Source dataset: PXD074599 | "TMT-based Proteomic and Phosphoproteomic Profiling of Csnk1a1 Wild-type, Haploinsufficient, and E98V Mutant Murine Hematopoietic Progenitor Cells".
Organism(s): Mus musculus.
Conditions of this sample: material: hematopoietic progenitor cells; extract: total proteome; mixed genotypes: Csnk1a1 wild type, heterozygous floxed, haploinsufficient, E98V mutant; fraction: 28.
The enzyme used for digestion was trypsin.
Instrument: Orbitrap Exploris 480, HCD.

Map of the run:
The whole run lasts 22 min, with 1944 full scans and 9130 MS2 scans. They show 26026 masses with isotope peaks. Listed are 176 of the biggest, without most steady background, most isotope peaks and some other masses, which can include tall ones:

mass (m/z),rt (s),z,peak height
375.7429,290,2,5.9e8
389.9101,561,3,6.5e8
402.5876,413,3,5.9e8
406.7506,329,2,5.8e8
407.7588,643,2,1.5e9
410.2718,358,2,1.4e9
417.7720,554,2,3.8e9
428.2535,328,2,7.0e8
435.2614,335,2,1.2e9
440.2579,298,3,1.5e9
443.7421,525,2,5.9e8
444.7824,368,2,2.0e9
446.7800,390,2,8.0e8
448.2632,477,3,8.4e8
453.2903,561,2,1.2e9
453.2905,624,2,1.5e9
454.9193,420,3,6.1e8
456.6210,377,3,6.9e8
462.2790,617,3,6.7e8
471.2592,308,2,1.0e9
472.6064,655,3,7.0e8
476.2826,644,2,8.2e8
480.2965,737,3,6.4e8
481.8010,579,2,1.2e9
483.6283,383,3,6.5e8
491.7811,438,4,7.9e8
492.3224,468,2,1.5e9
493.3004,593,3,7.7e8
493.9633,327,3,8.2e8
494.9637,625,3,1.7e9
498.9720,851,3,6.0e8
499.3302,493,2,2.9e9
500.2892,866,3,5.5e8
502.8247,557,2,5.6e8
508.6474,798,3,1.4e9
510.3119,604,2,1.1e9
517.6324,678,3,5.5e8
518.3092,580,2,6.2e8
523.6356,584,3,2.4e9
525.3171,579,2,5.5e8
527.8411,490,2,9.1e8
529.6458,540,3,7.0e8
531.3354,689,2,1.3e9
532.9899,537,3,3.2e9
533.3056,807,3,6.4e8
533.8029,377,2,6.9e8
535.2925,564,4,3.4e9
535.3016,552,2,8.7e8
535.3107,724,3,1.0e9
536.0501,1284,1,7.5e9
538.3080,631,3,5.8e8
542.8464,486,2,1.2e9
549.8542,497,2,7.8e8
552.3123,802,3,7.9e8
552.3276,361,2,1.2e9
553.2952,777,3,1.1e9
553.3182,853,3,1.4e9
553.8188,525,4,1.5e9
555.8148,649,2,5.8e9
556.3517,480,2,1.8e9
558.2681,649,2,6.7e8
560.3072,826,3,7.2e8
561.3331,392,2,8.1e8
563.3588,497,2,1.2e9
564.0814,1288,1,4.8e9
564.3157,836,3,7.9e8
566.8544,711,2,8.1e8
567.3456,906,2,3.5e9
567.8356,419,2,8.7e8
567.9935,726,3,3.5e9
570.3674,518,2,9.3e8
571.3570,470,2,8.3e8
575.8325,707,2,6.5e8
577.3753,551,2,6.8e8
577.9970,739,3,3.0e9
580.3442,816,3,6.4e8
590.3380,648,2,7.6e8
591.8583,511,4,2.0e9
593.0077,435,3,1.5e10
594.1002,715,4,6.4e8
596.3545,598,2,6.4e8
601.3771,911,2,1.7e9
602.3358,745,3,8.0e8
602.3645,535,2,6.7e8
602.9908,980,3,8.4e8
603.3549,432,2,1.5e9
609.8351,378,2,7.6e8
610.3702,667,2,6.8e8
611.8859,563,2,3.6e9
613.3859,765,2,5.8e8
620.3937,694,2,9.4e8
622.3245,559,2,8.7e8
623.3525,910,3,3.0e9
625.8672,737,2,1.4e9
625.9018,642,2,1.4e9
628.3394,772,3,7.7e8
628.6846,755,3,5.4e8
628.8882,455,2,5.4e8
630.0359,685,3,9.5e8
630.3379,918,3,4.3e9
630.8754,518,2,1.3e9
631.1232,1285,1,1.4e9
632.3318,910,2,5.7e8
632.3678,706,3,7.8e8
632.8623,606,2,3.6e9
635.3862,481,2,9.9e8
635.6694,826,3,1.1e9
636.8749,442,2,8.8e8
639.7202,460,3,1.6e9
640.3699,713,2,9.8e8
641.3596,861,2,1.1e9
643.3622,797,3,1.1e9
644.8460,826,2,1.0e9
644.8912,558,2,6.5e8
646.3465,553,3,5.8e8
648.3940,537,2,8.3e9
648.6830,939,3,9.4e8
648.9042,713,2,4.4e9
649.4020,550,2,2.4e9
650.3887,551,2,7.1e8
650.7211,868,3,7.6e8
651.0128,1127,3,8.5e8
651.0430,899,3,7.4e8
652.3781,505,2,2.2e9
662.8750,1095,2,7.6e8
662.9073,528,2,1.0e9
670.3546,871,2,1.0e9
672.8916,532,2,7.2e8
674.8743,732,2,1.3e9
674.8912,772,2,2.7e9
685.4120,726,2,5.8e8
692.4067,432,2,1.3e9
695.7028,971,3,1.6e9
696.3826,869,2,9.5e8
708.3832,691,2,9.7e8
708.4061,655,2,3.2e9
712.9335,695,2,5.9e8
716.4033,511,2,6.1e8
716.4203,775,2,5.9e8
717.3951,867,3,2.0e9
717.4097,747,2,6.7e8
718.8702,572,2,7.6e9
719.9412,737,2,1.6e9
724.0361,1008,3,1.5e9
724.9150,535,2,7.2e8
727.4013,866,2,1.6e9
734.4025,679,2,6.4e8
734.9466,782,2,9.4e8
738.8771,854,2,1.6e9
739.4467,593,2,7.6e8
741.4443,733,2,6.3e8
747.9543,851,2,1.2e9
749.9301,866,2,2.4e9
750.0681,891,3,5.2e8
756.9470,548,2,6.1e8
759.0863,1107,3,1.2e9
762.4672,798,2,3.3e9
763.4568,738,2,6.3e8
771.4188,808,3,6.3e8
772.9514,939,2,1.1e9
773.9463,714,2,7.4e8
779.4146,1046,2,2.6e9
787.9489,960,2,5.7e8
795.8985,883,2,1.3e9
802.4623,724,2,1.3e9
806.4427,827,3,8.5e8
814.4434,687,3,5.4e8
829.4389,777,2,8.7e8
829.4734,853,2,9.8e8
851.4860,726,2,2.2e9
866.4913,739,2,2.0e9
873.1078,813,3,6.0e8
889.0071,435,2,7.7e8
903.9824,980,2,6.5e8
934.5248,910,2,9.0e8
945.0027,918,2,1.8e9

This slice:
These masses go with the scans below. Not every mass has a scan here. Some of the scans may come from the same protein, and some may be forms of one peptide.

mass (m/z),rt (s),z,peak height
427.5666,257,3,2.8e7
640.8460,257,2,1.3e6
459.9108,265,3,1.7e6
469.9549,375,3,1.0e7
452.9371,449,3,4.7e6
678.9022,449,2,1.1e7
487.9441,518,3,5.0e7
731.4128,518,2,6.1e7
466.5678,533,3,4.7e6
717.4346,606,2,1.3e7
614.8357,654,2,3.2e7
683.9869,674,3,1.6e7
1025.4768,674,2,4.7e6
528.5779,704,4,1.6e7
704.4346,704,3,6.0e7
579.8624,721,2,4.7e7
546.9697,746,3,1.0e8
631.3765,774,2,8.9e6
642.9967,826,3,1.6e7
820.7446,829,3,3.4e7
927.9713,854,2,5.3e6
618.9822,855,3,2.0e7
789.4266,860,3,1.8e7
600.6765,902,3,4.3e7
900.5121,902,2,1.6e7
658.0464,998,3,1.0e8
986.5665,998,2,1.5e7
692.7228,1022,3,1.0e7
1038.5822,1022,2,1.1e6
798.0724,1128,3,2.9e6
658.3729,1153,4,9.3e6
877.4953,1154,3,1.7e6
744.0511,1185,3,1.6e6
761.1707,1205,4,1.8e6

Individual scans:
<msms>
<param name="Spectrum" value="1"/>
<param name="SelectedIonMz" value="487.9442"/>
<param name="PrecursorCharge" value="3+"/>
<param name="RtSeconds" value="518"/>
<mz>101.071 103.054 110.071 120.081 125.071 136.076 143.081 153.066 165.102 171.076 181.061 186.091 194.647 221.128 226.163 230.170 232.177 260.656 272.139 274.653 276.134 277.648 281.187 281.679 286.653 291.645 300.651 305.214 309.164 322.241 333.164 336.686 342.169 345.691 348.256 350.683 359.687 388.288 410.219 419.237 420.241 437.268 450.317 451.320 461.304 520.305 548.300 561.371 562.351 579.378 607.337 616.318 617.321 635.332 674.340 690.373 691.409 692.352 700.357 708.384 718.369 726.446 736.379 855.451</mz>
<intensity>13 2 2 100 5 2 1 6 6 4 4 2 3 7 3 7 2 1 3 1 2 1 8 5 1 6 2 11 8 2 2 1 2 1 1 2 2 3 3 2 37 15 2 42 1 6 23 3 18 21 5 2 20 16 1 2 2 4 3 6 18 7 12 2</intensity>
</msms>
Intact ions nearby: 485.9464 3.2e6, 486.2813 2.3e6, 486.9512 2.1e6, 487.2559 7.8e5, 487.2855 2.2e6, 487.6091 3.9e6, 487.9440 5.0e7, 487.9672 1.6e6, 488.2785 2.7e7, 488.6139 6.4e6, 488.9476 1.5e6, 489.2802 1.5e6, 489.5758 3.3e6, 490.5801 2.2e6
Proposed peptides:
1) (tmtpro)-DQSTFQK(tmtpro), 99%
From: FAST kinase domain-containing protein 4 (Tbrg4, Q91YM4)
Fragment assignments: 451.320 -> y1 +K(tmtpro), 226.163 -> y1++, 579.378 -> y2 +Q, 726.446 -> y3 +F, 420.241 -> b1 +(tmtpro)-D, 548.300 -> b2 +Q, 635.332 -> b3 +S, 736.379 -> b4 +T, 561.371 -> y2-H2O, 562.351 -> y2-NH3, 281.679 -> y2-NH3++, 617.321 -> b3-H2O, 718.369 -> b4-H2O, 520.305 -> a2, 607.337 -> a3, 708.384 -> a4, 276.134 -> int. FQ, 101.071 -> imm(Q), 120.081 -> imm(F), 305.214 -> cleaved tag

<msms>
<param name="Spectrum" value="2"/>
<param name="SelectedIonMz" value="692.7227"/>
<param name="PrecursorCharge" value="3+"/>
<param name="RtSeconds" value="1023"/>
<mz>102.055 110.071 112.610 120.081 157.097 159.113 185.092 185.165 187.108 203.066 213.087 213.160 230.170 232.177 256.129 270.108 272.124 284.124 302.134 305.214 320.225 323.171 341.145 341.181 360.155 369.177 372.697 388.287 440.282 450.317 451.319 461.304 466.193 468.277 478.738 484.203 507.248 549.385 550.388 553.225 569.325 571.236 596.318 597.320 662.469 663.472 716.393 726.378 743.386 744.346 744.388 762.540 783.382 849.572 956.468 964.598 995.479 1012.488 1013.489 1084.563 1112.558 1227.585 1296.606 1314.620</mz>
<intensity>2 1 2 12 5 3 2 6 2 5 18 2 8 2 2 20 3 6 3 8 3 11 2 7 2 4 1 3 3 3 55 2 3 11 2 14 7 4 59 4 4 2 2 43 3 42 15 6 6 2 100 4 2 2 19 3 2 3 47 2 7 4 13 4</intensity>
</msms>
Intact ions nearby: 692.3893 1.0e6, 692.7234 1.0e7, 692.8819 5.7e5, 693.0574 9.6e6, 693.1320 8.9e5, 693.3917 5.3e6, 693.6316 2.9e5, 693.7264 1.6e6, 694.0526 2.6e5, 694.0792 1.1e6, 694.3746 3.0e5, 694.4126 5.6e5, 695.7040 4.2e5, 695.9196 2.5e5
Proposed peptides:
1) (tmtpro)-YEFPDGVDSVIVK(tmtpro), 99%
From: SID1 transmembrane family member 2 (Sidt2, Q8CIF6)
Fragment assignments: 451.319 -> y1 +K(tmtpro), 550.388 -> y2 +V, 663.472 -> y3 +I, 762.540 -> y4 +V, 849.572 -> y5 +S, 964.598 -> y6 +D, 468.277 -> b1 +(tmtpro)-Y, 597.320 -> b2 +E, 744.388 -> b3 +F, 956.468 -> b5 +PD, 1013.489 -> b6 +G, 1112.558 -> b7 +V, 1227.585 -> b8 +D, 1314.620 -> b9 +S, 726.378 -> b3-H2O, 995.479 -> b6-H2O, 1296.606 -> b9-H2O, 440.282 -> a1, 569.325 -> a2, 716.393 -> a3, 1084.563 -> a7, 157.097 -> int. GV, 159.113 -> int. SV-CO, 185.092 -> int. PD-CO, 185.165 -> int. VI-CO, 187.108 -> int. SV, 203.066 -> int. DS, 213.087 -> int. PD, 213.160 -> int. VI, 270.108 -> int. PDG, 272.124 -> int. DGV, 284.124 -> int. VDS-H2O, 302.134 -> int. VDS, 360.155 -> int. FPD, 369.177 -> int. PDGV, 484.203 -> int. PDGVD, 571.236 -> int. PDGVDS, 102.055 -> imm(E), 120.081 -> imm(F), 305.214 -> cleaved tag

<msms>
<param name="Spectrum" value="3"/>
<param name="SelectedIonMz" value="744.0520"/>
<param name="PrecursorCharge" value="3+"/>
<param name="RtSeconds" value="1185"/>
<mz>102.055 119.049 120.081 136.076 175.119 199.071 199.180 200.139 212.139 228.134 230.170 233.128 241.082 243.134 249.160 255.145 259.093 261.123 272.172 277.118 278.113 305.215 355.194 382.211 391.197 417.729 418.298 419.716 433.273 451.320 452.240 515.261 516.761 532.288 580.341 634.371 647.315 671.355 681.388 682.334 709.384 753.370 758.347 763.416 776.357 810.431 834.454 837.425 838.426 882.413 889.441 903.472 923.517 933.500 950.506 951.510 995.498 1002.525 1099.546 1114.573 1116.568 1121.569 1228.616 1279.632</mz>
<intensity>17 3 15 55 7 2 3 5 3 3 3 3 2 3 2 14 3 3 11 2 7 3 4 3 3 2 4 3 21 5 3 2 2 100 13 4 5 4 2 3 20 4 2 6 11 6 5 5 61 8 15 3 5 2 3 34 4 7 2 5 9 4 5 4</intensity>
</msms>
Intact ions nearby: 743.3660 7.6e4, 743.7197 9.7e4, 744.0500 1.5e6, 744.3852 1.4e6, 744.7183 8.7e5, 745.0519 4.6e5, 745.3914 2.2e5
Proposed peptides:
1) (tmtpro)-QFEELYNLIEDPYPR, 99%
From: Condensin-2 complex subunit G2 (Ncapg2, Q6DFV1)
Fragment assignments: 175.119 -> y1 +R, 272.172 -> y2 +P, 532.288 -> y4 +PY, 647.315 -> y5 +D, 776.357 -> y6 +E, 889.441 -> y7 +I, 1002.525 -> y8 +L, 1116.568 -> y9 +N, 1279.632 -> y10 +Y, 433.273 -> b1 +(tmtpro)-Q, 580.341 -> b2 +F, 709.384 -> b3 +E, 838.426 -> b4 +E, 951.510 -> b5 +L, 1114.573 -> b6 +Y, 1228.616 -> b7 +N, 255.145 -> y2-NH3, 515.261 -> y4-NH3, 758.347 -> y6-H2O, 1099.546 -> y9-NH3, 933.500 -> b5-H2O, 681.388 -> a3, 810.431 -> a4, 923.517 -> a5, 200.139 -> int. NL-CO, 228.134 -> int. NL, 233.128 -> int. PY-CO, 241.082 -> int. EE-H2O, 243.134 -> int. EL, 259.093 -> int. EE, 261.123 -> int. PY, 277.118 -> int. FE, 278.113 -> int. YN, 391.197 -> int. LYN, 102.055 -> imm(E), 120.081 -> imm(F), 136.076 -> imm(Y), 305.215 -> cleaved tag

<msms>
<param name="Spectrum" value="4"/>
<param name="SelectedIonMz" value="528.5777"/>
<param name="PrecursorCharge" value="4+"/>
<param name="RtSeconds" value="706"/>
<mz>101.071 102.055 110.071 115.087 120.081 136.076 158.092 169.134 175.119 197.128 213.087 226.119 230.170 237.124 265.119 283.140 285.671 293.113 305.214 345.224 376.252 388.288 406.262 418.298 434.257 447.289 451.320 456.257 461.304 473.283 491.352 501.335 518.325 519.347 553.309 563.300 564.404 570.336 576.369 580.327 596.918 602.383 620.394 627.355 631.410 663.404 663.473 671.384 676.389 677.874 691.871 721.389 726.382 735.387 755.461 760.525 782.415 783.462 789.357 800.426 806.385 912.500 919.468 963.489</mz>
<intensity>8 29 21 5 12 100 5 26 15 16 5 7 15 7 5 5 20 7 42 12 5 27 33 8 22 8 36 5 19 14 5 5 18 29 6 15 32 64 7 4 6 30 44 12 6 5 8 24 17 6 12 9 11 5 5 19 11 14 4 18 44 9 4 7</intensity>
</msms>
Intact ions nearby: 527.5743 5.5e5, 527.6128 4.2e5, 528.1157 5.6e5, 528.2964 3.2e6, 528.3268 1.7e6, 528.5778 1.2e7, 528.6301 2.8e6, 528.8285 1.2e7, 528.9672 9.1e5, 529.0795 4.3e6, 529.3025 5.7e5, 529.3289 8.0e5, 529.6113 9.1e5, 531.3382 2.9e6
Proposed peptides:
1) (tmtpro)-EEQDIK(tmtpro)PVIK(tmtpro), 99%
From: Scaffold attachment factor B2 (Safb2, Q80YR5)
Fragment assignments: 451.320 -> y1 +K(tmtpro), 564.404 -> y2 +I, 663.473 -> y3 +V, 760.525 -> y4 +P, 596.918 -> y5++ +K(tmtpro), 434.257 -> b1 +(tmtpro)-E, 563.300 -> b2 +E, 806.385 -> b4 +QD, 919.468 -> b5 +I, 676.389 -> b6++ +K(tmtpro), 789.357 -> b4-NH3, 406.262 -> a1, 101.071 -> imm(Q), 102.055 -> imm(E), 305.214 -> cleaved tag

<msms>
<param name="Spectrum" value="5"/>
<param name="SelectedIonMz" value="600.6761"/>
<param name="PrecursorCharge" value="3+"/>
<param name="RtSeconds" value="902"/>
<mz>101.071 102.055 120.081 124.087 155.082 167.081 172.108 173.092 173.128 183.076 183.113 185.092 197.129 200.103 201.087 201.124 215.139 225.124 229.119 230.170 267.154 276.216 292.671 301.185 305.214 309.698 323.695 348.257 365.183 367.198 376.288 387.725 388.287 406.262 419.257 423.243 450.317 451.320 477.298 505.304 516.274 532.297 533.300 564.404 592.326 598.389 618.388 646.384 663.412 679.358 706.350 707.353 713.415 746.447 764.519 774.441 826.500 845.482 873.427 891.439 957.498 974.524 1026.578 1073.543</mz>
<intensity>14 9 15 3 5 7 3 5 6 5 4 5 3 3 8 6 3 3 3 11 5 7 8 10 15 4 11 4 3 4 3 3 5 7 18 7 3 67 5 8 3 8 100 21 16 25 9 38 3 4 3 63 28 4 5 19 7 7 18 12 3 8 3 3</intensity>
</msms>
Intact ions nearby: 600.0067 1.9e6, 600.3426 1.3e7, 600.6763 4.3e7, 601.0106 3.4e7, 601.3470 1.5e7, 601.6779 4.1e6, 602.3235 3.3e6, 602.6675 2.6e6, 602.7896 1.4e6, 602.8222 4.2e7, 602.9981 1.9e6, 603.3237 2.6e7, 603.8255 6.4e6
Proposed peptides:
1) (tmtpro)-NNLQAELDFK(tmtpro), 99%
From: Oxysterol-binding protein-related protein 5 (Osbpl5, Q9ER64)
Fragment assignments: 451.320 -> y1 +K(tmtpro), 598.389 -> y2 +F, 713.415 -> y3 +D, 826.500 -> y4 +L, 1026.578 -> y6 +AE, 423.243 -> y8+++ +LQ, 419.257 -> b1 +(tmtpro)-N, 533.300 -> b2 +N, 646.384 -> b3 +L, 774.441 -> b4 +Q, 845.482 -> b5 +A, 974.524 -> b6 +E, 516.274 -> b2-NH3, 957.498 -> b6-NH3, 505.304 -> a2, 618.388 -> a3, 746.447 -> a4, 172.108 -> int. QA-CO, 173.092 -> int. AE-CO, 183.076 -> int. AE-H2O, 200.103 -> int. QA, 201.087 -> int. AE, 201.124 -> int. LD-CO, 229.119 -> int. LD, 101.071 -> imm(Q), 102.055 -> imm(E), 120.081 -> imm(F), 305.214 -> cleaved tag

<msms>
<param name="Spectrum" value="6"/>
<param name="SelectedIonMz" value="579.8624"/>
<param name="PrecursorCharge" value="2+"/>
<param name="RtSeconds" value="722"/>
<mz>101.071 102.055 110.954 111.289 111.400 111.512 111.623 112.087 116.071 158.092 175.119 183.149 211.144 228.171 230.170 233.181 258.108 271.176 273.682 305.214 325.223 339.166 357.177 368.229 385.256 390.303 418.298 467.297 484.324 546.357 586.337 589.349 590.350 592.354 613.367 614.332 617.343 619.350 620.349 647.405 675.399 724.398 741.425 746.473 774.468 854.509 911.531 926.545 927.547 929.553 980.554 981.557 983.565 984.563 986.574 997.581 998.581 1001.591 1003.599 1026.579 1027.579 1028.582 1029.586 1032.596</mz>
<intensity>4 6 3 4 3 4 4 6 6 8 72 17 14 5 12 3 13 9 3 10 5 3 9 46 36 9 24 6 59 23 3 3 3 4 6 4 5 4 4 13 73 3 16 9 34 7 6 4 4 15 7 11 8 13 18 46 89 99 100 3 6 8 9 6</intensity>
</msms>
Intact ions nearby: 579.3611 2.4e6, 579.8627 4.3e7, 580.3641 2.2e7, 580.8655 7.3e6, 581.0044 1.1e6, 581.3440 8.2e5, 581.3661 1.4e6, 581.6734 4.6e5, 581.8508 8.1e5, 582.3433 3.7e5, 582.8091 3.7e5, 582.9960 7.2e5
Proposed peptides:
1) (tmtpro)-LQEVPLR, 98%
From: Small subunit processome component 20 homolog (Utp20, Q5XG71)
Fragment assignments: 175.119 -> y1 +R, 385.256 -> y3 +PL, 484.324 -> y4 +V, 613.367 -> y5 +E, 741.425 -> y6 +Q, 418.298 -> b1 +(tmtpro)-L, 546.357 -> b2 +Q, 675.399 -> b3 +E, 774.468 -> b4 +V, 158.092 -> y1-NH3, 271.176 -> y2-NH3, 368.229 -> y3-NH3, 467.297 -> y4-NH3, 724.398 -> y6-NH3, 390.303 -> a1, 647.405 -> a3, 746.473 -> a4, 183.149 -> int. PL-CO, 211.144 -> int. PL, 258.108 -> int. QE, 339.166 -> int. QEV-H2O, 357.177 -> int. QEV, 101.071 -> imm(Q), 102.055 -> imm(E), 112.087 -> imm(R-NH3), 305.214 -> cleaved tag

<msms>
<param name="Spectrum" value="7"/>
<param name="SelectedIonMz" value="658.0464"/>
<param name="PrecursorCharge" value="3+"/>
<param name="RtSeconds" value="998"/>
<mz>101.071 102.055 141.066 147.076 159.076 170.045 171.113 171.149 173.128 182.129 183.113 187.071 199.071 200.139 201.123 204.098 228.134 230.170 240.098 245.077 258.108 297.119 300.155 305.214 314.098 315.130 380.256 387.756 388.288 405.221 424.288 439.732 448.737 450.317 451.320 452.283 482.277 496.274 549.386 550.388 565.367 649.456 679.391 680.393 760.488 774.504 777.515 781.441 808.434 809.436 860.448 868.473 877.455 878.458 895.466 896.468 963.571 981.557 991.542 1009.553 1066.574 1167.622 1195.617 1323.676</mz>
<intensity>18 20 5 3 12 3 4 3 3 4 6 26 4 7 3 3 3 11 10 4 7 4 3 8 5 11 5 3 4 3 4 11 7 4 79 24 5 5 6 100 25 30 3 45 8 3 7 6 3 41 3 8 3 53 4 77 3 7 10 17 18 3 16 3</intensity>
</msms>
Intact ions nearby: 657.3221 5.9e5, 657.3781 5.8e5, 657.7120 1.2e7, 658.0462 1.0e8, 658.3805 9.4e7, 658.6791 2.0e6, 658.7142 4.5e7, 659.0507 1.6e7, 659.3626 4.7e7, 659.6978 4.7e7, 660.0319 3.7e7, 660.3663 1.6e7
Proposed peptides:
1) (tmtpro)-FLDESLGEQVVK(tmtpro), 99%
From: Small subunit processome component 20 homolog (Utp20, Q5XG71)
Fragment assignments: 451.320 -> y1 +K(tmtpro), 550.388 -> y2 +V, 649.456 -> y3 +V, 777.515 -> y4 +Q, 963.571 -> y6 +GE, 452.283 -> b1 +(tmtpro)-F, 565.367 -> b2 +L, 680.393 -> b3 +D, 809.436 -> b4 +E, 896.468 -> b5 +S, 1009.553 -> b6 +L, 1066.574 -> b7 +G, 1195.617 -> b8 +E, 1323.676 -> b9 +Q, 760.488 -> y4-NH3, 878.458 -> b5-H2O, 991.542 -> b6-H2O, 424.288 -> a1, 781.441 -> a4, 868.473 -> a5, 981.557 -> a6, 1167.622 -> a8, 159.076 -> int. GE-CO, 171.113 -> int. LG, 173.128 -> int. SL-CO, 183.113 -> int. SL-H2O, 187.071 -> int. GE, 200.139 -> int. QV-CO, 201.123 -> int. SL, 228.134 -> int. QV, 240.098 -> int. EQ-H2O, 245.077 -> int. DE, 258.108 -> int. EQ, 297.119 -> int. GEQ-H2O, 300.155 -> int. LGE, 315.130 -> int. GEQ, 101.071 -> imm(Q), 102.055 -> imm(E), 305.214 -> cleaved tag

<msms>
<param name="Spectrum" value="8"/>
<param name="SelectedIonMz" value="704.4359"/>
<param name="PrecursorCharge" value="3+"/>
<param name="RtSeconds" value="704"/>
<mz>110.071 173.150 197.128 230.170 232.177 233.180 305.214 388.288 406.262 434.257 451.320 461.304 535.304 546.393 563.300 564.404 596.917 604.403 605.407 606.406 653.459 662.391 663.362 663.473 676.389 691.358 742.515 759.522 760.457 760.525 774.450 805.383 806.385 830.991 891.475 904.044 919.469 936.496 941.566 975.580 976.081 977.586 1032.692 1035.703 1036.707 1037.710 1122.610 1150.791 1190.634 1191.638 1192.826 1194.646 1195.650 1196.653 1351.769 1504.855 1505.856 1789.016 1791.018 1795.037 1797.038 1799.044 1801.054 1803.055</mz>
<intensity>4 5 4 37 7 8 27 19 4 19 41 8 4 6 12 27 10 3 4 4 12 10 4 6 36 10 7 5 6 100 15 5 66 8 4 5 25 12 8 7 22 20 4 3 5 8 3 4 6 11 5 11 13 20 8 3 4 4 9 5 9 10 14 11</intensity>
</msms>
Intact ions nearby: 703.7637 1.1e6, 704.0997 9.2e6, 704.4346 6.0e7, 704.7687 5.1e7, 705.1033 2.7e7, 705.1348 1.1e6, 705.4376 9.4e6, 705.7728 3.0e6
The same neutral mass as scan 4, at another charge and at about the same time. Shared peaks include scan 4's b4, b5, b6++, y1, y2, y3, y4 and y5++.
Proposed peptides:
1) (tmtpro)-EEQDIK(tmtpro)PVIK(tmtpro), 99%
From: Scaffold attachment factor B2 (Safb2, Q80YR5)
Fragment assignments: 451.320 -> y1 +K(tmtpro), 564.404 -> y2 +I, 663.473 -> y3 +V, 760.525 -> y4 +P, 1192.826 -> y5 +K(tmtpro), 596.917 -> y5++, 653.459 -> y6++ +I, 434.257 -> b1 +(tmtpro)-E, 563.300 -> b2 +E, 691.358 -> b3 +Q, 806.385 -> b4 +D, 919.469 -> b5 +I, 1351.769 -> b6 +K(tmtpro), 676.389 -> b6++, 774.450 -> b8++ +PV, 830.991 -> b9++ +I, 546.393 -> y2-H2O, 742.515 -> y4-H2O, 406.262 -> a1, 535.304 -> a2, 663.362 -> a3, 891.475 -> a5, 197.128 -> int. PV, 305.214 -> cleaved tag

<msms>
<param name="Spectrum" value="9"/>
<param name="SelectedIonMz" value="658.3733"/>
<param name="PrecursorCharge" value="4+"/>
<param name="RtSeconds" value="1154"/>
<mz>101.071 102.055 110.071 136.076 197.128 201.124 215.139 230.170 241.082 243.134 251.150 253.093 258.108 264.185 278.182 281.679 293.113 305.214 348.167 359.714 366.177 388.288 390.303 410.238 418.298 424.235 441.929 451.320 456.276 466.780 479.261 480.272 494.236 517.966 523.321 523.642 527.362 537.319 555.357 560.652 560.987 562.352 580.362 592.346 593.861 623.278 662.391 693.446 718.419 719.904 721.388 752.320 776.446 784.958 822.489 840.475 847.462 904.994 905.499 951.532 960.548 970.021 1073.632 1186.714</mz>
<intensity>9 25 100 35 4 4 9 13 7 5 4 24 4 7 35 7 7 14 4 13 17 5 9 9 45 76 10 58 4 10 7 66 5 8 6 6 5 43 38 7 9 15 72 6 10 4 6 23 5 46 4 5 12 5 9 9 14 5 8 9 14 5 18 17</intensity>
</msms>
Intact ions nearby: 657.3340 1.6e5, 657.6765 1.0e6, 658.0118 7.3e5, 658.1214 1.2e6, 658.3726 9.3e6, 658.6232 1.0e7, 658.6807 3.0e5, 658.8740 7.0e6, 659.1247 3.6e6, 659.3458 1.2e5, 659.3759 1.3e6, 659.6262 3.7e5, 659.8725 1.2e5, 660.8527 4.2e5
Proposed peptides:
1) (tmtpro)-IHYEILIHDLQEEIEK(tmtpro), 99%
From: Mast cell carboxypeptidase A (Cpa3, P15089)
Fragment assignments: 451.320 -> y1 +K(tmtpro), 580.362 -> y2 +E, 693.446 -> y3 +I, 822.489 -> y4 +E, 951.532 -> y5 +E, 418.298 -> b1 +(tmtpro)-I, 555.357 -> b2 +H, 278.182 -> b2++, 718.419 -> b3 +Y, 359.714 -> b3++, 847.462 -> b4 +E, 424.235 -> b4++, 960.548 -> b5 +I, 1073.632 -> b6 +L, 537.319 -> b6++, 1186.714 -> b7 +I, 593.861 -> b7++, 662.391 -> b8++ +H, 441.929 -> b8+++, 719.904 -> b9++ +D, 480.272 -> b9+++, 776.446 -> b10++ +L, 517.966 -> b10+++, 840.475 -> b11++ +Q, 560.652 -> b11+++, 904.994 -> b12++ +E, 562.352 -> y2-H2O, 281.679 -> y2-H2O++, 390.303 -> a1, 527.362 -> a2, 215.139 -> int. EI-CO, 243.134 -> int. EI, 251.150 -> int. IH, 253.093 -> int. HD, 258.108 -> int. QE, 293.113 -> int. YE, 366.177 -> int. IHD, 479.261 -> int. LIHD, 494.236 -> int. HDLQ, 101.071 -> imm(Q), 102.055 -> imm(E), 110.071 -> imm(H), 136.076 -> imm(Y), 305.214 -> cleaved tag, 560.987 -> b11+++ M+1, 905.499 -> b12++ M+1

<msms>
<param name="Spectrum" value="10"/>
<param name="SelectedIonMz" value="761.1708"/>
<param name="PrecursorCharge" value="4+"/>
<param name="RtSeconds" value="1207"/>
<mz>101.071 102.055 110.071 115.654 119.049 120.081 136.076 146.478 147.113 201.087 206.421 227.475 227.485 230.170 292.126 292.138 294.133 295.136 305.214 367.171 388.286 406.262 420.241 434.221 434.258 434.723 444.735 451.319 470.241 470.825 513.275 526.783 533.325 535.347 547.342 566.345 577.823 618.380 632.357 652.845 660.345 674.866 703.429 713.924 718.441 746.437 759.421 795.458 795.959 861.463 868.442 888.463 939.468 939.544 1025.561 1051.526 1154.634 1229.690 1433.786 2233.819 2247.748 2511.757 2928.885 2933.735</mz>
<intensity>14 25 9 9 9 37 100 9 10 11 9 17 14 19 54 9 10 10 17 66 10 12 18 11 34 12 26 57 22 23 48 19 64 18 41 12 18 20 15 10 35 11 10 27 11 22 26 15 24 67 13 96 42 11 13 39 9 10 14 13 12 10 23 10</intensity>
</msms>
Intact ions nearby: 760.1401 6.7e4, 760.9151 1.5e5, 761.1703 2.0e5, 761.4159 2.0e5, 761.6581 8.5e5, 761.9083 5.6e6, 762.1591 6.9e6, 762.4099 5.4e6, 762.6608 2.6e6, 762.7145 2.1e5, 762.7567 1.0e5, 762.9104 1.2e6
Proposed peptides:
1) (tmtpro)-DLPEEYLSSIYDEIEGK(tmtpro)K(tmtpro) via the M+1 peak, 99%
From: Brefeldin A-inhibited guanine nucleotide-exchange protein 2 (Arfgef2, A2A5R2)
Fragment assignments: 451.319 -> y1 +K(tmtpro), 470.825 -> y3++ +GK(tmtpro), 535.347 -> y4++ +E, 713.924 -> y7++ +DEI, 795.458 -> y8++ +Y, 420.241 -> b1 +(tmtpro)-D, 533.325 -> b2 +L, 759.421 -> b4 +PE, 888.463 -> b5 +E, 1051.526 -> b6 +Y, 102.055 -> imm(E), 136.076 -> imm(Y), 305.214 -> cleaved tag, 795.959 -> y8++ M+1

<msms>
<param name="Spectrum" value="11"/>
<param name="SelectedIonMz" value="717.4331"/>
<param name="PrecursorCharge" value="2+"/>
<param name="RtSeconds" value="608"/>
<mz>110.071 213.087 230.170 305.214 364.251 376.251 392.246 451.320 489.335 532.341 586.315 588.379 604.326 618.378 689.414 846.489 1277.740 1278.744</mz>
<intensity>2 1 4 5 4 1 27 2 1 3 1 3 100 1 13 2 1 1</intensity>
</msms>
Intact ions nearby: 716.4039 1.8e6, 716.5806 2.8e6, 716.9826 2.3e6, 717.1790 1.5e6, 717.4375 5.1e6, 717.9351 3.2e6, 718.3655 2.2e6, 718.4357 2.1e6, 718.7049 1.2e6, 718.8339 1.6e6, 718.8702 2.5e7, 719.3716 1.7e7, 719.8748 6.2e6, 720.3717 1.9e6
Proposed peptides:
1) (tmtpro)-ALELDHK(tmtpro), 80%
2) (tmtpro)-ALEDLHK(tmtpro), 10%
The evidence is split between these peptides.
From: DnaJ homolog subfamily C member 7 (Dnajc7, Q9QYI3), if the peptide is right
Fragment assignments (top candidate): 451.320 -> y1 +K(tmtpro), 588.379 -> y2 +H, 376.251 -> b1 +(tmtpro)-A, 489.335 -> b2 +L, 618.378 -> b3 +E, 846.489 -> b5 +LD, 110.071 -> imm(H), 305.214 -> cleaved tag

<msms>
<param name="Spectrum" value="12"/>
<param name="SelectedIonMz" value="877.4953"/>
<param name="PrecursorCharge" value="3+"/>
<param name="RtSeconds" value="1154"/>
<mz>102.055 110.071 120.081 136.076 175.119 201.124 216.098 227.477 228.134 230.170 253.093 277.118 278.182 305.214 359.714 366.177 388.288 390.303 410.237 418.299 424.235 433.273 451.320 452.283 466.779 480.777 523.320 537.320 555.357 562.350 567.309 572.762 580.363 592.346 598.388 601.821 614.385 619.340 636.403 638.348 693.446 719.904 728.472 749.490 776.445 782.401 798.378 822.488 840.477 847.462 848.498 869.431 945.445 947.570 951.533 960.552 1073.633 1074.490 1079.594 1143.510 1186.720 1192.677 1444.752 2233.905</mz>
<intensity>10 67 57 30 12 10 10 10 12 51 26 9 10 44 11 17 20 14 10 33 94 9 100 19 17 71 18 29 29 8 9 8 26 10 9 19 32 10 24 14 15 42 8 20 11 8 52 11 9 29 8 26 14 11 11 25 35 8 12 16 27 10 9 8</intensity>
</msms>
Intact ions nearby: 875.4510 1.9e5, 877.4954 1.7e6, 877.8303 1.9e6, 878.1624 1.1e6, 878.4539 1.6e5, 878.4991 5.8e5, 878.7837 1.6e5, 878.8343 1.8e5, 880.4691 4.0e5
The same neutral mass as scan 9, at another charge and at about the same time. The peaks in common include that scan's b9++, b10++, b11++, y1, y2, y3, y4 and y5.
Proposed peptides:
1) (tmtpro)-IHYEILIHDLQEEIEK(tmtpro), 99%
From: Mast cell carboxypeptidase A (Cpa3, P15089)
Fragment assignments: 451.320 -> y1 +K(tmtpro), 580.363 -> y2 +E, 693.446 -> y3 +I, 822.488 -> y4 +E, 951.533 -> y5 +E, 1079.594 -> y6 +Q, 1192.677 -> y7 +L, 1444.752 -> y9 +HD, 418.299 -> b1 +(tmtpro)-I, 555.357 -> b2 +H, 278.182 -> b2++, 359.714 -> b3++ +Y, 847.462 -> b4 +E, 424.235 -> b4++, 960.552 -> b5 +I, 480.777 -> b5++, 1073.633 -> b6 +L, 537.320 -> b6++, 1186.720 -> b7 +I, 719.904 -> b9++ +HD, 776.445 -> b10++ +L, 840.477 -> b11++ +Q, 562.350 -> y2-H2O, 390.303 -> a1, 253.093 -> int. HD, 366.177 -> int. IHD, 102.055 -> imm(E), 110.071 -> imm(H), 136.076 -> imm(Y), 305.214 -> cleaved tag

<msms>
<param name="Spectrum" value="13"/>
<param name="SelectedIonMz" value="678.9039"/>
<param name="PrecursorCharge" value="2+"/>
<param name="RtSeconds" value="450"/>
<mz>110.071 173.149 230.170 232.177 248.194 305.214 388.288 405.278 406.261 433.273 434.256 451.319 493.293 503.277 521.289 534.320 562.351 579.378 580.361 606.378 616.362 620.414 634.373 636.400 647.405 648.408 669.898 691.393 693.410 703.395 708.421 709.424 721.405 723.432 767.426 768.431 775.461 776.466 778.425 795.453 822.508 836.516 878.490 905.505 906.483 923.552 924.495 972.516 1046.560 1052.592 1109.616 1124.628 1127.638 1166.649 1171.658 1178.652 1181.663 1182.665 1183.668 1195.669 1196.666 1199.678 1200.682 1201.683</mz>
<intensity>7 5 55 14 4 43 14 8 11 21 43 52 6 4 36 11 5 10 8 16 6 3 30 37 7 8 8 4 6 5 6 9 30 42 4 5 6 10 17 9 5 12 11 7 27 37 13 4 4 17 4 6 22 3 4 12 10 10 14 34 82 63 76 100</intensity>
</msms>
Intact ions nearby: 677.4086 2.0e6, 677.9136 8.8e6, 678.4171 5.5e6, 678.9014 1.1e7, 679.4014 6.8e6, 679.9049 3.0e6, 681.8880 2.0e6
Proposed peptides:
1) (tmtpro)-ESLSGQK(tmtpro), 99%
From: E3 ubiquitin-protein ligase RBBP6 (Rbbp6, P97868)
Fragment assignments: 451.319 -> y1 +K(tmtpro), 579.378 -> y2 +Q, 636.400 -> y3 +G, 723.432 -> y4 +S, 836.516 -> y5 +L, 923.552 -> y6 +S, 434.256 -> b1 +(tmtpro)-E, 521.289 -> b2 +S, 634.373 -> b3 +L, 721.405 -> b4 +S, 778.425 -> b5 +G, 906.483 -> b6 +Q, 562.351 -> y2-NH3, 503.277 -> b2-H2O, 616.362 -> b3-H2O, 703.395 -> b4-H2O, 406.261 -> a1, 493.293 -> a2, 606.378 -> a3, 693.410 -> a4, 878.490 -> a6, 669.898 -> parent-H2O++, 305.214 -> cleaved tag

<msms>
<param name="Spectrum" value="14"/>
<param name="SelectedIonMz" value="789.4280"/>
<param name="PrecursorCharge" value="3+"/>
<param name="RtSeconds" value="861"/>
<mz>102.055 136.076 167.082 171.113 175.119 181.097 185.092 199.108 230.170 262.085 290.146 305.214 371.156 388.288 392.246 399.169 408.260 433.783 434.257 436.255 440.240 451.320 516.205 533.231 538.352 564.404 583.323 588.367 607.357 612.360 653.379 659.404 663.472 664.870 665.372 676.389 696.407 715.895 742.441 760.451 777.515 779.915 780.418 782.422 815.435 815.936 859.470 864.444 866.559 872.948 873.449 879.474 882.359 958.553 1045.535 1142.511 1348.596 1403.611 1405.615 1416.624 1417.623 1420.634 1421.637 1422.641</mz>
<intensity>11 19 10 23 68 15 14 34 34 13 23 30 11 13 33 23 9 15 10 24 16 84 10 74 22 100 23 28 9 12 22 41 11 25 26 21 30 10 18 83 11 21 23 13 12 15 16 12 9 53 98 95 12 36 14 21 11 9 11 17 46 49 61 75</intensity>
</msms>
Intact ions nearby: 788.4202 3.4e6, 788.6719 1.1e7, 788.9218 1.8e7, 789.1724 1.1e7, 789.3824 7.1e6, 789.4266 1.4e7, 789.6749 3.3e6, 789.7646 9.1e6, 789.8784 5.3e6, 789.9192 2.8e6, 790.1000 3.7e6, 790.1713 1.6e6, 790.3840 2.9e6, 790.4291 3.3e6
Proposed peptides:
1) (tmtpro)-SPVATPTPTMSLPEDSK(tmtpro), 99%
From: Lipopolysaccharide-binding protein (Lbp, Q61805)
Fragment assignments: 451.320 -> y1 +K(tmtpro), 538.352 -> y2 +S, 653.379 -> y3 +D, 782.422 -> y4 +E, 879.474 -> y5 +P, 440.240 -> y5++, 392.246 -> b1 +(tmtpro)-S, 588.367 -> b3 +PV, 659.404 -> b4 +A, 760.451 -> b5 +T, 958.553 -> b7 +PT, 742.441 -> b5-H2O, 102.055 -> imm(E), 305.214 -> cleaved tag

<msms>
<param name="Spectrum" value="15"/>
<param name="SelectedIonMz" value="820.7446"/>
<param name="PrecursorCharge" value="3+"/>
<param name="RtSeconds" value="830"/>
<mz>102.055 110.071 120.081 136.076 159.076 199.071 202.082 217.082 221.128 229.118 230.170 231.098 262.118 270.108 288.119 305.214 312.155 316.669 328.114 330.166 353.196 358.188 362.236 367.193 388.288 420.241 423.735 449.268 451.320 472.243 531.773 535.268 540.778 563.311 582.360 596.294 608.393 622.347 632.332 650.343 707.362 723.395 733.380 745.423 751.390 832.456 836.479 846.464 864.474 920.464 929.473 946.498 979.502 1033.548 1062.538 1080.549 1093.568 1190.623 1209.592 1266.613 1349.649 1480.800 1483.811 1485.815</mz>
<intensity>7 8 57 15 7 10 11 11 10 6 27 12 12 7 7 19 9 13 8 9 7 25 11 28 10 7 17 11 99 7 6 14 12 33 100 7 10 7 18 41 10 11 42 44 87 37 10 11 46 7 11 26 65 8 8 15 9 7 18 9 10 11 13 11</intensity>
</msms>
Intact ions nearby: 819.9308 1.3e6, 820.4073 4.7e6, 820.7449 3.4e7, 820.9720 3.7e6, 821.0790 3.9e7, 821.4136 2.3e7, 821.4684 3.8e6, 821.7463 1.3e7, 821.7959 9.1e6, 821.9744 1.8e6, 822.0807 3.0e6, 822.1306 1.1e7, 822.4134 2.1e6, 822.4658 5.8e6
Proposed peptides:
1) (tmtpro)-GSNSTLDTEGTFNSYMK(tmtpro), 99%
From: TBC1 domain family member 5 (Tbc1d5, Q80XQ2)
Fragment assignments: 451.320 -> y1 +K(tmtpro), 582.360 -> y2 +M, 745.423 -> y3 +Y, 832.456 -> y4 +S, 946.498 -> y5 +N, 1093.568 -> y6 +F, 362.236 -> b1 +(tmtpro)-G, 449.268 -> b2 +S, 563.311 -> b3 +N, 650.343 -> b4 +S, 751.390 -> b5 +T, 864.474 -> b6 +L, 979.502 -> b7 +D, 1080.549 -> b8 +T, 1209.592 -> b9 +E, 1266.613 -> b10 +G, 929.473 -> y5-NH3, 632.332 -> b4-H2O, 733.380 -> b5-H2O, 846.464 -> b6-H2O, 1062.538 -> b8-H2O, 1349.649 -> b11-H2O, 622.347 -> a4, 723.395 -> a5, 836.479 -> a6, 159.076 -> int. GT, 199.071 -> int. DT-H2O, 202.082 -> int. SN, 217.082 -> int. DT, 229.118 -> int. LD, 231.098 -> int. TE, 262.118 -> int. FN, 270.108 -> int. TEG-H2O, 288.119 -> int. TEG, 312.155 -> int. TLD-H2O, 330.166 -> int. TLD, 102.055 -> imm(E), 120.081 -> imm(F), 136.076 -> imm(Y), 305.214 -> cleaved tag

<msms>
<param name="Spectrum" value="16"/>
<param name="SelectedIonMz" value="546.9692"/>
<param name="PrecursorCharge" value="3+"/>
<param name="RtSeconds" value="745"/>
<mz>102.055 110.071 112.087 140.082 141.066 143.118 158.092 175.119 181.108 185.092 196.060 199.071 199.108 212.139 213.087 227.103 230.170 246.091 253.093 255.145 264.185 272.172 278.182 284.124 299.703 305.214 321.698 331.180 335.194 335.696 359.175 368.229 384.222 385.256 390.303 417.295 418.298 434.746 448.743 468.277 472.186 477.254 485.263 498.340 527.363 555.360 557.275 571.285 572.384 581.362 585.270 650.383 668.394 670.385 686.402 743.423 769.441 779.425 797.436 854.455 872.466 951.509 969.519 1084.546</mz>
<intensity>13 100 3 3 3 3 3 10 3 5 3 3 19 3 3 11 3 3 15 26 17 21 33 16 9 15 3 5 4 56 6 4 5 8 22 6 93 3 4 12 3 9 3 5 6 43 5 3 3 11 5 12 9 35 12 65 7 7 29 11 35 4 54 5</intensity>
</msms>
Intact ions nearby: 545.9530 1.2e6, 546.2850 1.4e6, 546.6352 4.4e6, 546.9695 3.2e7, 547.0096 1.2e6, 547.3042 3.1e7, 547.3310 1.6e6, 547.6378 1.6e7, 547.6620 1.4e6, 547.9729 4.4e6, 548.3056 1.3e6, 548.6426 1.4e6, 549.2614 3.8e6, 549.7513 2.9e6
Proposed peptides:
1) (tmtpro)-LHDPEGMGIIPR, 99%
From: Kinesin-1 heavy chain (Kif5b, Q61768)
Fragment assignments: 175.119 -> y1 +R, 272.172 -> y2 +P, 385.256 -> y3 +I, 498.340 -> y4 +I, 686.402 -> y6 +MG, 743.423 -> y7 +G, 872.466 -> y8 +E, 969.519 -> y9 +P, 485.263 -> y9++, 418.298 -> b1 +(tmtpro)-L, 555.360 -> b2 +H, 278.182 -> b2++, 670.385 -> b3 +D, 335.696 -> b3++, 384.222 -> b4++ +P, 448.743 -> b5++ +E, 477.254 -> b6++ +G, 1084.546 -> b7 +M, 571.285 -> b8++ +G, 158.092 -> y1-NH3, 255.145 -> y2-NH3, 368.229 -> y3-NH3, 335.194 -> y6-NH3++, 854.455 -> y8-H2O, 951.509 -> y9-H2O, 390.303 -> a1, 527.363 -> a2, 185.092 -> int. DP-CO, 199.108 -> int. PE-CO, 213.087 -> int. DP, 227.103 -> int. PE, 246.091 -> int. GMG, 253.093 -> int. HD, 284.124 -> int. PEG, 359.175 -> int. GMGI, 472.186 -> int. PEGMG, 585.270 -> int. PEGMGI, 102.055 -> imm(E), 110.071 -> imm(H), 112.087 -> imm(R-NH3), 305.214 -> cleaved tag

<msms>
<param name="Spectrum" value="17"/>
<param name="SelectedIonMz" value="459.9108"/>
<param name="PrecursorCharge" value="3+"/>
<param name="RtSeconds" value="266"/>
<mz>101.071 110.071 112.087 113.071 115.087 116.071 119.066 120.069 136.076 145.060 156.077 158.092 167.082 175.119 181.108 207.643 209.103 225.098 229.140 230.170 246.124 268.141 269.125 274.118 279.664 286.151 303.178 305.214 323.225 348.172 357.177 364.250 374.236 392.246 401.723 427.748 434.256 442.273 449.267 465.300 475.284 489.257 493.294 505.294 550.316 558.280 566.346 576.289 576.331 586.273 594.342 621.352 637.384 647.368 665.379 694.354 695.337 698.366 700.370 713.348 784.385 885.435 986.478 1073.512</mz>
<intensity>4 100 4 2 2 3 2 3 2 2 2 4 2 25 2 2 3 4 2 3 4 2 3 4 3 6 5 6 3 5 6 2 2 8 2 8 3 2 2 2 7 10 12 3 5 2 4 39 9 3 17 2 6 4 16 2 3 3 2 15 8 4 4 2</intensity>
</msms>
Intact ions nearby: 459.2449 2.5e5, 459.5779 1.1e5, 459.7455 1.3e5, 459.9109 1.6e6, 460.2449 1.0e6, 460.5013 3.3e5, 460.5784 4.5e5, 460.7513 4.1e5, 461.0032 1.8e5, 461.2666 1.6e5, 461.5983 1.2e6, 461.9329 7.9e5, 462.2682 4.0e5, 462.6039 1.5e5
Proposed peptides:
1) (tmtpro)-STTAHSWQR, 99%
From: G patch domain-containing protein 8 (Gpatch8, A2A6A1)
Fragment assignments: 175.119 -> y1 +R, 303.178 -> y2 +Q, 489.257 -> y3 +W, 576.289 -> y4 +S, 713.348 -> y5 +H, 357.177 -> y5++, 784.385 -> y6 +A, 885.435 -> y7 +T, 986.478 -> y8 +T, 392.246 -> b1 +(tmtpro)-S, 493.294 -> b2 +T, 594.342 -> b3 +T, 665.379 -> b4 +A, 401.723 -> b5++ +H, 158.092 -> y1-NH3, 286.151 -> y2-NH3, 558.280 -> y4-H2O, 695.337 -> y5-H2O, 348.172 -> y5-H2O++, 475.284 -> b2-H2O, 576.331 -> b3-H2O, 647.368 -> b4-H2O, 364.250 -> a1, 465.300 -> a2, 566.346 -> a3, 637.384 -> a4, 181.108 -> int. AH-CO, 209.103 -> int. AH, 225.098 -> int. HS, 246.124 -> int. SW-CO, 274.118 -> int. SW, 101.071 -> imm(Q), 110.071 -> imm(H), 112.087 -> imm(R-NH3), 305.214 -> cleaved tag

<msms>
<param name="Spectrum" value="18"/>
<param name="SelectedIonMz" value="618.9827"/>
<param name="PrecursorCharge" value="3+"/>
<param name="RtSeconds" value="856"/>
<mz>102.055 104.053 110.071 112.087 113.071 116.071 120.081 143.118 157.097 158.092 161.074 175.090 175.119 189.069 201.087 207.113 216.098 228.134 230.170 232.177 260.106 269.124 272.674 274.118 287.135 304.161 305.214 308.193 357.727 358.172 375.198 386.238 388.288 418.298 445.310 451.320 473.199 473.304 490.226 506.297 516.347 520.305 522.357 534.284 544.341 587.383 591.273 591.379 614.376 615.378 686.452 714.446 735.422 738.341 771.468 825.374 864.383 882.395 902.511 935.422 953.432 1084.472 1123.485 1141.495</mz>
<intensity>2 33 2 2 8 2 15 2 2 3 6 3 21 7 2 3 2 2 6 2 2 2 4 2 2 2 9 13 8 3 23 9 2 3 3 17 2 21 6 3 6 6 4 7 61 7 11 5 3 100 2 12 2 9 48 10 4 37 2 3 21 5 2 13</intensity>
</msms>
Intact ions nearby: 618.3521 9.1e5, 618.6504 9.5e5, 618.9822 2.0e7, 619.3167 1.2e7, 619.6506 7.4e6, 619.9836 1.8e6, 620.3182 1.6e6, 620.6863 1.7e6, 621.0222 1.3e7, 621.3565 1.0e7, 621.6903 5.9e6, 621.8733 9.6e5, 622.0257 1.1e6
Proposed peptides:
1) (tmtpro)-PAAAVGMAGSFTDAER, 99%
From: Kinesin-1 heavy chain (Kif5b, Q61768)
Fragment assignments: 175.119 -> y1 +R, 304.161 -> y2 +E, 375.198 -> y3 +A, 490.226 -> y4 +D, 591.273 -> y5 +T, 738.341 -> y6 +F, 825.374 -> y7 +S, 882.395 -> y8 +G, 953.432 -> y9 +A, 1084.472 -> y10 +M, 1141.495 -> y11 +G, 473.304 -> b2 +(tmtpro)-PA, 544.341 -> b3 +A, 615.378 -> b4 +A, 714.446 -> b5 +V, 771.468 -> b6 +G, 902.511 -> b7 +M, 158.092 -> y1-NH3, 287.135 -> y2-NH3, 358.172 -> y3-NH3, 473.199 -> y4-NH3, 864.383 -> y8-H2O, 935.422 -> y9-H2O, 1123.485 -> y11-H2O, 445.310 -> a2, 516.347 -> a3, 587.383 -> a4, 686.452 -> a5, 157.097 -> int. VG, 161.074 -> int. GM-CO, 189.069 -> int. GM, 201.087 -> int. AE, 216.098 -> int. AGS, 228.134 -> int. AVG, 260.106 -> int. GMA, 102.055 -> imm(E), 104.053 -> imm(M), 112.087 -> imm(R-NH3), 120.081 -> imm(F), 305.214 -> cleaved tag

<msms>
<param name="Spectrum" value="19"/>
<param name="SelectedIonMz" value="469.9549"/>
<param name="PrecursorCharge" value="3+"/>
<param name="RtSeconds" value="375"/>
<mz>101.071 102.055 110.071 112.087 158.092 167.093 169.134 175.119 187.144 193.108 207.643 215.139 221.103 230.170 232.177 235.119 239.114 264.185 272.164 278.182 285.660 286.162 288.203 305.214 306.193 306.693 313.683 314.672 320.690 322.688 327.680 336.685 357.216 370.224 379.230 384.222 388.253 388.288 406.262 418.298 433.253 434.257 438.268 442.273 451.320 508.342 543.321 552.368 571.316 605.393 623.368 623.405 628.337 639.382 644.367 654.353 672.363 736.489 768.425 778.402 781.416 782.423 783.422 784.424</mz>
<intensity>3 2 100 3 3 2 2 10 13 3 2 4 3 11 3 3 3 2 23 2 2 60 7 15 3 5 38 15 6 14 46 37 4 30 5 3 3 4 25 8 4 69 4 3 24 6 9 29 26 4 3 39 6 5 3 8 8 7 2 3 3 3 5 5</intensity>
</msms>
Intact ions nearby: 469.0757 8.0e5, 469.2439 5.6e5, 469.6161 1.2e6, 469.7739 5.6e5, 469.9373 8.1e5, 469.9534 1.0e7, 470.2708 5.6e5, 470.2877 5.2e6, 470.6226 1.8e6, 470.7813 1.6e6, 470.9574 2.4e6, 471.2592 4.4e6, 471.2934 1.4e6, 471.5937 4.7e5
Proposed peptides:
1) (tmtpro)-EHTIATK(tmtpro), 98%
From: Brefeldin A-inhibited guanine nucleotide-exchange protein 2 (Arfgef2, A2A5R2)
Fragment assignments: 451.320 -> y1 +K(tmtpro), 552.368 -> y2 +T, 623.405 -> y3 +A, 736.489 -> y4 +I, 434.257 -> b1 +(tmtpro)-E, 571.316 -> b2 +H, 286.162 -> b2++, 672.363 -> b3 +T, 336.685 -> b3++, 605.393 -> y3-H2O, 654.353 -> b3-H2O, 327.680 -> b3-H2O++, 384.222 -> b4-H2O++, 406.262 -> a1, 543.321 -> a2, 644.367 -> a3, 187.144 -> int. TI-CO, 215.139 -> int. TI, 221.103 -> int. HT-H2O, 239.114 -> int. HT, 102.055 -> imm(E), 110.071 -> imm(H), 305.214 -> cleaved tag

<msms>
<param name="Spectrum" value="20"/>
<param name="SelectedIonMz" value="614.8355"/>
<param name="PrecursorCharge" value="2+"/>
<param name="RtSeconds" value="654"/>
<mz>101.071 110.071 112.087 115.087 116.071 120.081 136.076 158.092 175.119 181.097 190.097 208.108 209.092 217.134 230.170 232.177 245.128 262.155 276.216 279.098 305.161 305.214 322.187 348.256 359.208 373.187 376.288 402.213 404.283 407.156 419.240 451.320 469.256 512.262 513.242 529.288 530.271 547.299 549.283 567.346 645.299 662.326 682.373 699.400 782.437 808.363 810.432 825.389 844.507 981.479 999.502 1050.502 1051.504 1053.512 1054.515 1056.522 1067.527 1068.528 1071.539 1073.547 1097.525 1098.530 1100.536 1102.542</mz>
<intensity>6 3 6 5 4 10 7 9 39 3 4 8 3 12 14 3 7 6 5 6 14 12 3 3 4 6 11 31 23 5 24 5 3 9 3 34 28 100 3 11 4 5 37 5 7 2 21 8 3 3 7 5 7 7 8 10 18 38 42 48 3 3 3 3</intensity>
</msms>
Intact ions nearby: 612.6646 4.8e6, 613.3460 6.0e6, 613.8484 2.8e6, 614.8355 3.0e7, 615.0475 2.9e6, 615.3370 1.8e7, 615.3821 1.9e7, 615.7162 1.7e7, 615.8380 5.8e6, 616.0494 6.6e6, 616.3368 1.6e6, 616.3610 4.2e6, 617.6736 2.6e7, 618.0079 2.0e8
Proposed peptides:
1) (tmtpro)-VYDQPFR, 99%
From: CST complex subunit STN1 (Stn1, Q8K2X3)
Fragment assignments: 175.119 -> y1 +R, 322.187 -> y2 +F, 419.240 -> y3 +P, 547.299 -> y4 +Q, 662.326 -> y5 +D, 825.389 -> y6 +Y, 404.283 -> b1 +(tmtpro)-V, 567.346 -> b2 +Y, 682.373 -> b3 +D, 810.432 -> b4 +Q, 158.092 -> y1-NH3, 305.161 -> y2-NH3, 402.213 -> y3-NH3, 529.288 -> y4-H2O, 530.271 -> y4-NH3, 645.299 -> y5-NH3, 808.363 -> y6-NH3, 376.288 -> a1, 782.437 -> a4, 217.134 -> int. PF-CO, 245.128 -> int. PF, 279.098 -> int. YD, 373.187 -> int. QPF, 407.156 -> int. YDQ, 101.071 -> imm(Q), 112.087 -> imm(R-NH3), 120.081 -> imm(F), 136.076 -> imm(Y), 305.214 -> cleaved tag

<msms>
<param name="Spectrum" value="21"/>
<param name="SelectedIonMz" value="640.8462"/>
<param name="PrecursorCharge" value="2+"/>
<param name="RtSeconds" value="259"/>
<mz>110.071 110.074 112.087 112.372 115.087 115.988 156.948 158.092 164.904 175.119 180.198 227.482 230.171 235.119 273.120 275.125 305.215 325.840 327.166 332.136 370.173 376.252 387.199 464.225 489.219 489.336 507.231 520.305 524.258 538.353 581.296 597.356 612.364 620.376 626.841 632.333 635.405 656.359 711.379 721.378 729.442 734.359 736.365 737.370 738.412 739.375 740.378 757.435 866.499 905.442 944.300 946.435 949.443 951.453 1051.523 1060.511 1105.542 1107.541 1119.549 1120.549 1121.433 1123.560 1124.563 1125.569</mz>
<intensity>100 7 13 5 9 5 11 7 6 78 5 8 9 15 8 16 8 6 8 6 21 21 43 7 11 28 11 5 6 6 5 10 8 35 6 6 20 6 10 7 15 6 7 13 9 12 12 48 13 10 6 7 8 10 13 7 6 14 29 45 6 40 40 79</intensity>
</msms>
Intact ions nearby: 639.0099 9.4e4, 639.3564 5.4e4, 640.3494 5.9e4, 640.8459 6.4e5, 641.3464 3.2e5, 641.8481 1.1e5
Proposed peptides:
1) (tmtpro)-ALMHHPDR, 98%
From: DnaJ homolog subfamily C member 7 (Dnajc7, Q9QYI3)
Fragment assignments: 175.119 -> y1 +R, 387.199 -> y3 +PD, 524.258 -> y4 +H, 905.442 -> y7 +LMH, 376.252 -> b1 +(tmtpro)-A, 489.336 -> b2 +L, 620.376 -> b3 +M, 757.435 -> b4 +H, 158.092 -> y1-NH3, 273.120 -> y2-NH3, 370.173 -> y3-NH3, 507.231 -> y4-NH3, 729.442 -> a4, 632.333 -> parent-NH3++, 110.071 -> imm(H), 112.087 -> imm(R-NH3), 305.215 -> cleaved tag

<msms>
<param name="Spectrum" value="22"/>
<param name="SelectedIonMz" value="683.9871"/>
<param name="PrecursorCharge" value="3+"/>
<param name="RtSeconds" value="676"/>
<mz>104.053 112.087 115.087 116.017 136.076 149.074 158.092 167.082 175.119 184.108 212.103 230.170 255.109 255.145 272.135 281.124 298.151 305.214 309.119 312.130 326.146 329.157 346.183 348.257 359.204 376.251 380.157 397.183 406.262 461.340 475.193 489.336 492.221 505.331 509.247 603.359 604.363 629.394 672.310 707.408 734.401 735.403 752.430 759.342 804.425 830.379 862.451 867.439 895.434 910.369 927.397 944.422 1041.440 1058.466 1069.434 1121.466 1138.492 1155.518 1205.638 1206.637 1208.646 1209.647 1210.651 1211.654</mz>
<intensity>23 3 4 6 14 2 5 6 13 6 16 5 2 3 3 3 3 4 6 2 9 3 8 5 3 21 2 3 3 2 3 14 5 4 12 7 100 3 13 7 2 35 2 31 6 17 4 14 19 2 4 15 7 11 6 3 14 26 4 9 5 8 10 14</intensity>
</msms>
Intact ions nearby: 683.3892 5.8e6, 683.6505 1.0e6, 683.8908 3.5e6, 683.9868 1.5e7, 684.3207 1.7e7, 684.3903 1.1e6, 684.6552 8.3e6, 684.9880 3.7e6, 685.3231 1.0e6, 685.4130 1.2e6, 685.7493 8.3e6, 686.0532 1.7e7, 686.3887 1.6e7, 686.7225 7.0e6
Proposed peptides:
1) (tmtpro)-AIDMC(cam)PNNASYYGNR, 99%
From: DnaJ homolog subfamily C member 7 (Dnajc7, Q9QYI3)
Fragment assignments: 175.119 -> y1 +R, 346.183 -> y3 +GN, 509.247 -> y4 +Y, 672.310 -> y5 +Y, 759.342 -> y6 +S, 830.379 -> y7 +A, 944.422 -> y8 +N, 1058.466 -> y9 +N, 1155.518 -> y10 +P, 376.251 -> b1 +(tmtpro)-A, 489.336 -> b2 +I, 604.363 -> b3 +D, 735.403 -> b4 +M, 895.434 -> b5 +C(cam), 158.092 -> y1-NH3, 272.135 -> y2-NH3, 329.157 -> y3-NH3, 492.221 -> y4-NH3, 927.397 -> y8-NH3, 1041.440 -> y9-NH3, 1138.492 -> y10-NH3, 348.257 -> a1, 461.340 -> a2, 707.408 -> a4, 867.439 -> a5, 184.108 -> int. PN-CO, 212.103 -> int. PN, 326.146 -> int. PNN, 397.183 -> int. PNNA, 104.053 -> imm(M), 112.087 -> imm(R-NH3), 136.076 -> imm(Y), 305.214 -> cleaved tag

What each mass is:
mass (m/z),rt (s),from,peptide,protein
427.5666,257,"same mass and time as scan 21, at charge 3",(tmtpro)-ALMHHPDR,Dnajc7
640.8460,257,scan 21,(tmtpro)-ALMHHPDR,Dnajc7
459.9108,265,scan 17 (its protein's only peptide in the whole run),(tmtpro)-STTAHSWQR,Gpatch8 (rests on one peptide)
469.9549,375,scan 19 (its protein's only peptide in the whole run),(tmtpro)-EHTIATK(tmtpro),Arfgef2 (rests on one peptide)
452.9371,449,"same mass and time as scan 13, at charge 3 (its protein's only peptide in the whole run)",(tmtpro)-ESLSGQK(tmtpro),Rbbp6 (rests on one peptide)
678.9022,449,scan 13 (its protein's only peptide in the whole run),(tmtpro)-ESLSGQK(tmtpro),Rbbp6 (rests on one peptide)
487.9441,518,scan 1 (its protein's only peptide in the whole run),(tmtpro)-DQSTFQK(tmtpro),Tbrg4 (rests on one peptide)
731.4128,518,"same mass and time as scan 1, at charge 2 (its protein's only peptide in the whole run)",(tmtpro)-DQSTFQK(tmtpro),Tbrg4 (rests on one peptide)
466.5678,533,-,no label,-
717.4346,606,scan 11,(tmtpro)-ALELDHK(tmtpro) (uncertain),"Dnajc7, if the peptide is right"
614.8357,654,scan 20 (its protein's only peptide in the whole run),(tmtpro)-VYDQPFR,Stn1 (rests on one peptide)
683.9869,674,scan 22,(tmtpro)-AIDMC(cam)PNNASYYGNR,Dnajc7
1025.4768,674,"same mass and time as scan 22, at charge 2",(tmtpro)-AIDMC(cam)PNNASYYGNR,Dnajc7
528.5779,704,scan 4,(tmtpro)-EEQDIK(tmtpro)PVIK(tmtpro),Safb2
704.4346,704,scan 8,(tmtpro)-EEQDIK(tmtpro)PVIK(tmtpro),Safb2
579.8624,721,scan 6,(tmtpro)-LQEVPLR,Utp20
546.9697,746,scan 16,(tmtpro)-LHDPEGMGIIPR,Kif5b
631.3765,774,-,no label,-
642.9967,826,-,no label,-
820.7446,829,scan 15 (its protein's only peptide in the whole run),(tmtpro)-GSNSTLDTEGTFNSYMK(tmtpro),Tbc1d5 (rests on one peptide)
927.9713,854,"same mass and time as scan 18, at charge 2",(tmtpro)-PAAAVGMAGSFTDAER,Kif5b
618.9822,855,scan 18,(tmtpro)-PAAAVGMAGSFTDAER,Kif5b
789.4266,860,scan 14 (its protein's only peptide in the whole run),(tmtpro)-SPVATPTPTMSLPEDSK(tmtpro),Lbp (rests on one peptide)
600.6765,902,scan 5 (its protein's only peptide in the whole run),(tmtpro)-NNLQAELDFK(tmtpro),Osbpl5 (rests on one peptide)
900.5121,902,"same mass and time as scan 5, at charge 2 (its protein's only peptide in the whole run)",(tmtpro)-NNLQAELDFK(tmtpro),Osbpl5 (rests on one peptide)
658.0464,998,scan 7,(tmtpro)-FLDESLGEQVVK(tmtpro),Utp20
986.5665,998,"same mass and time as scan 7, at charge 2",(tmtpro)-FLDESLGEQVVK(tmtpro),Utp20
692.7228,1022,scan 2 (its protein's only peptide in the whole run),(tmtpro)-YEFPDGVDSVIVK(tmtpro),Sidt2 (rests on one peptide)
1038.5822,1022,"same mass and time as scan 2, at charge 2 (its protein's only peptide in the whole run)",(tmtpro)-YEFPDGVDSVIVK(tmtpro),Sidt2 (rests on one peptide)
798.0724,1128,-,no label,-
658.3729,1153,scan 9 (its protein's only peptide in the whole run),(tmtpro)-IHYEILIHDLQEEIEK(tmtpro),Cpa3 (rests on one peptide)
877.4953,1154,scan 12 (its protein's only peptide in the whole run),(tmtpro)-IHYEILIHDLQEEIEK(tmtpro),Cpa3 (rests on one peptide)
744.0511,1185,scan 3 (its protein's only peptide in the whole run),(tmtpro)-QFEELYNLIEDPYPR,Ncapg2 (rests on one peptide)
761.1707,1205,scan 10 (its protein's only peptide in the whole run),(tmtpro)-DLPEEYLSSIYDEIEGK(tmtpro)K(tmtpro) via the M+1 peak,Arfgef2 (rests on one peptide)

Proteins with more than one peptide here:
- Scans 6 and 7: 2 peptides of Small subunit processome component 20 homolog (Utp20, Q5XG71). These scans cover residues 716-722 and 2544-2555 of its 2788 residues.
- Scans 10 and 19: 2 peptides of Brefeldin A-inhibited guanine nucleotide-exchange protein 2 (Arfgef2, A2A5R2). These scans cover residues 816-833 and 841-847 of its 1792 residues.
- Scans 16 and 18: 2 peptides of Kinesin-1 heavy chain (Kif5b, Q61768). These scans cover residues 99-110 and 403-418 of its 963 residues.
- Scans 21 and 22: 2 peptides of DnaJ homolog subfamily C member 7 (Dnajc7, Q9QYI3). These scans cover residues 54-68 and 405-412 of its 494 residues. Scan 11 may belong here too.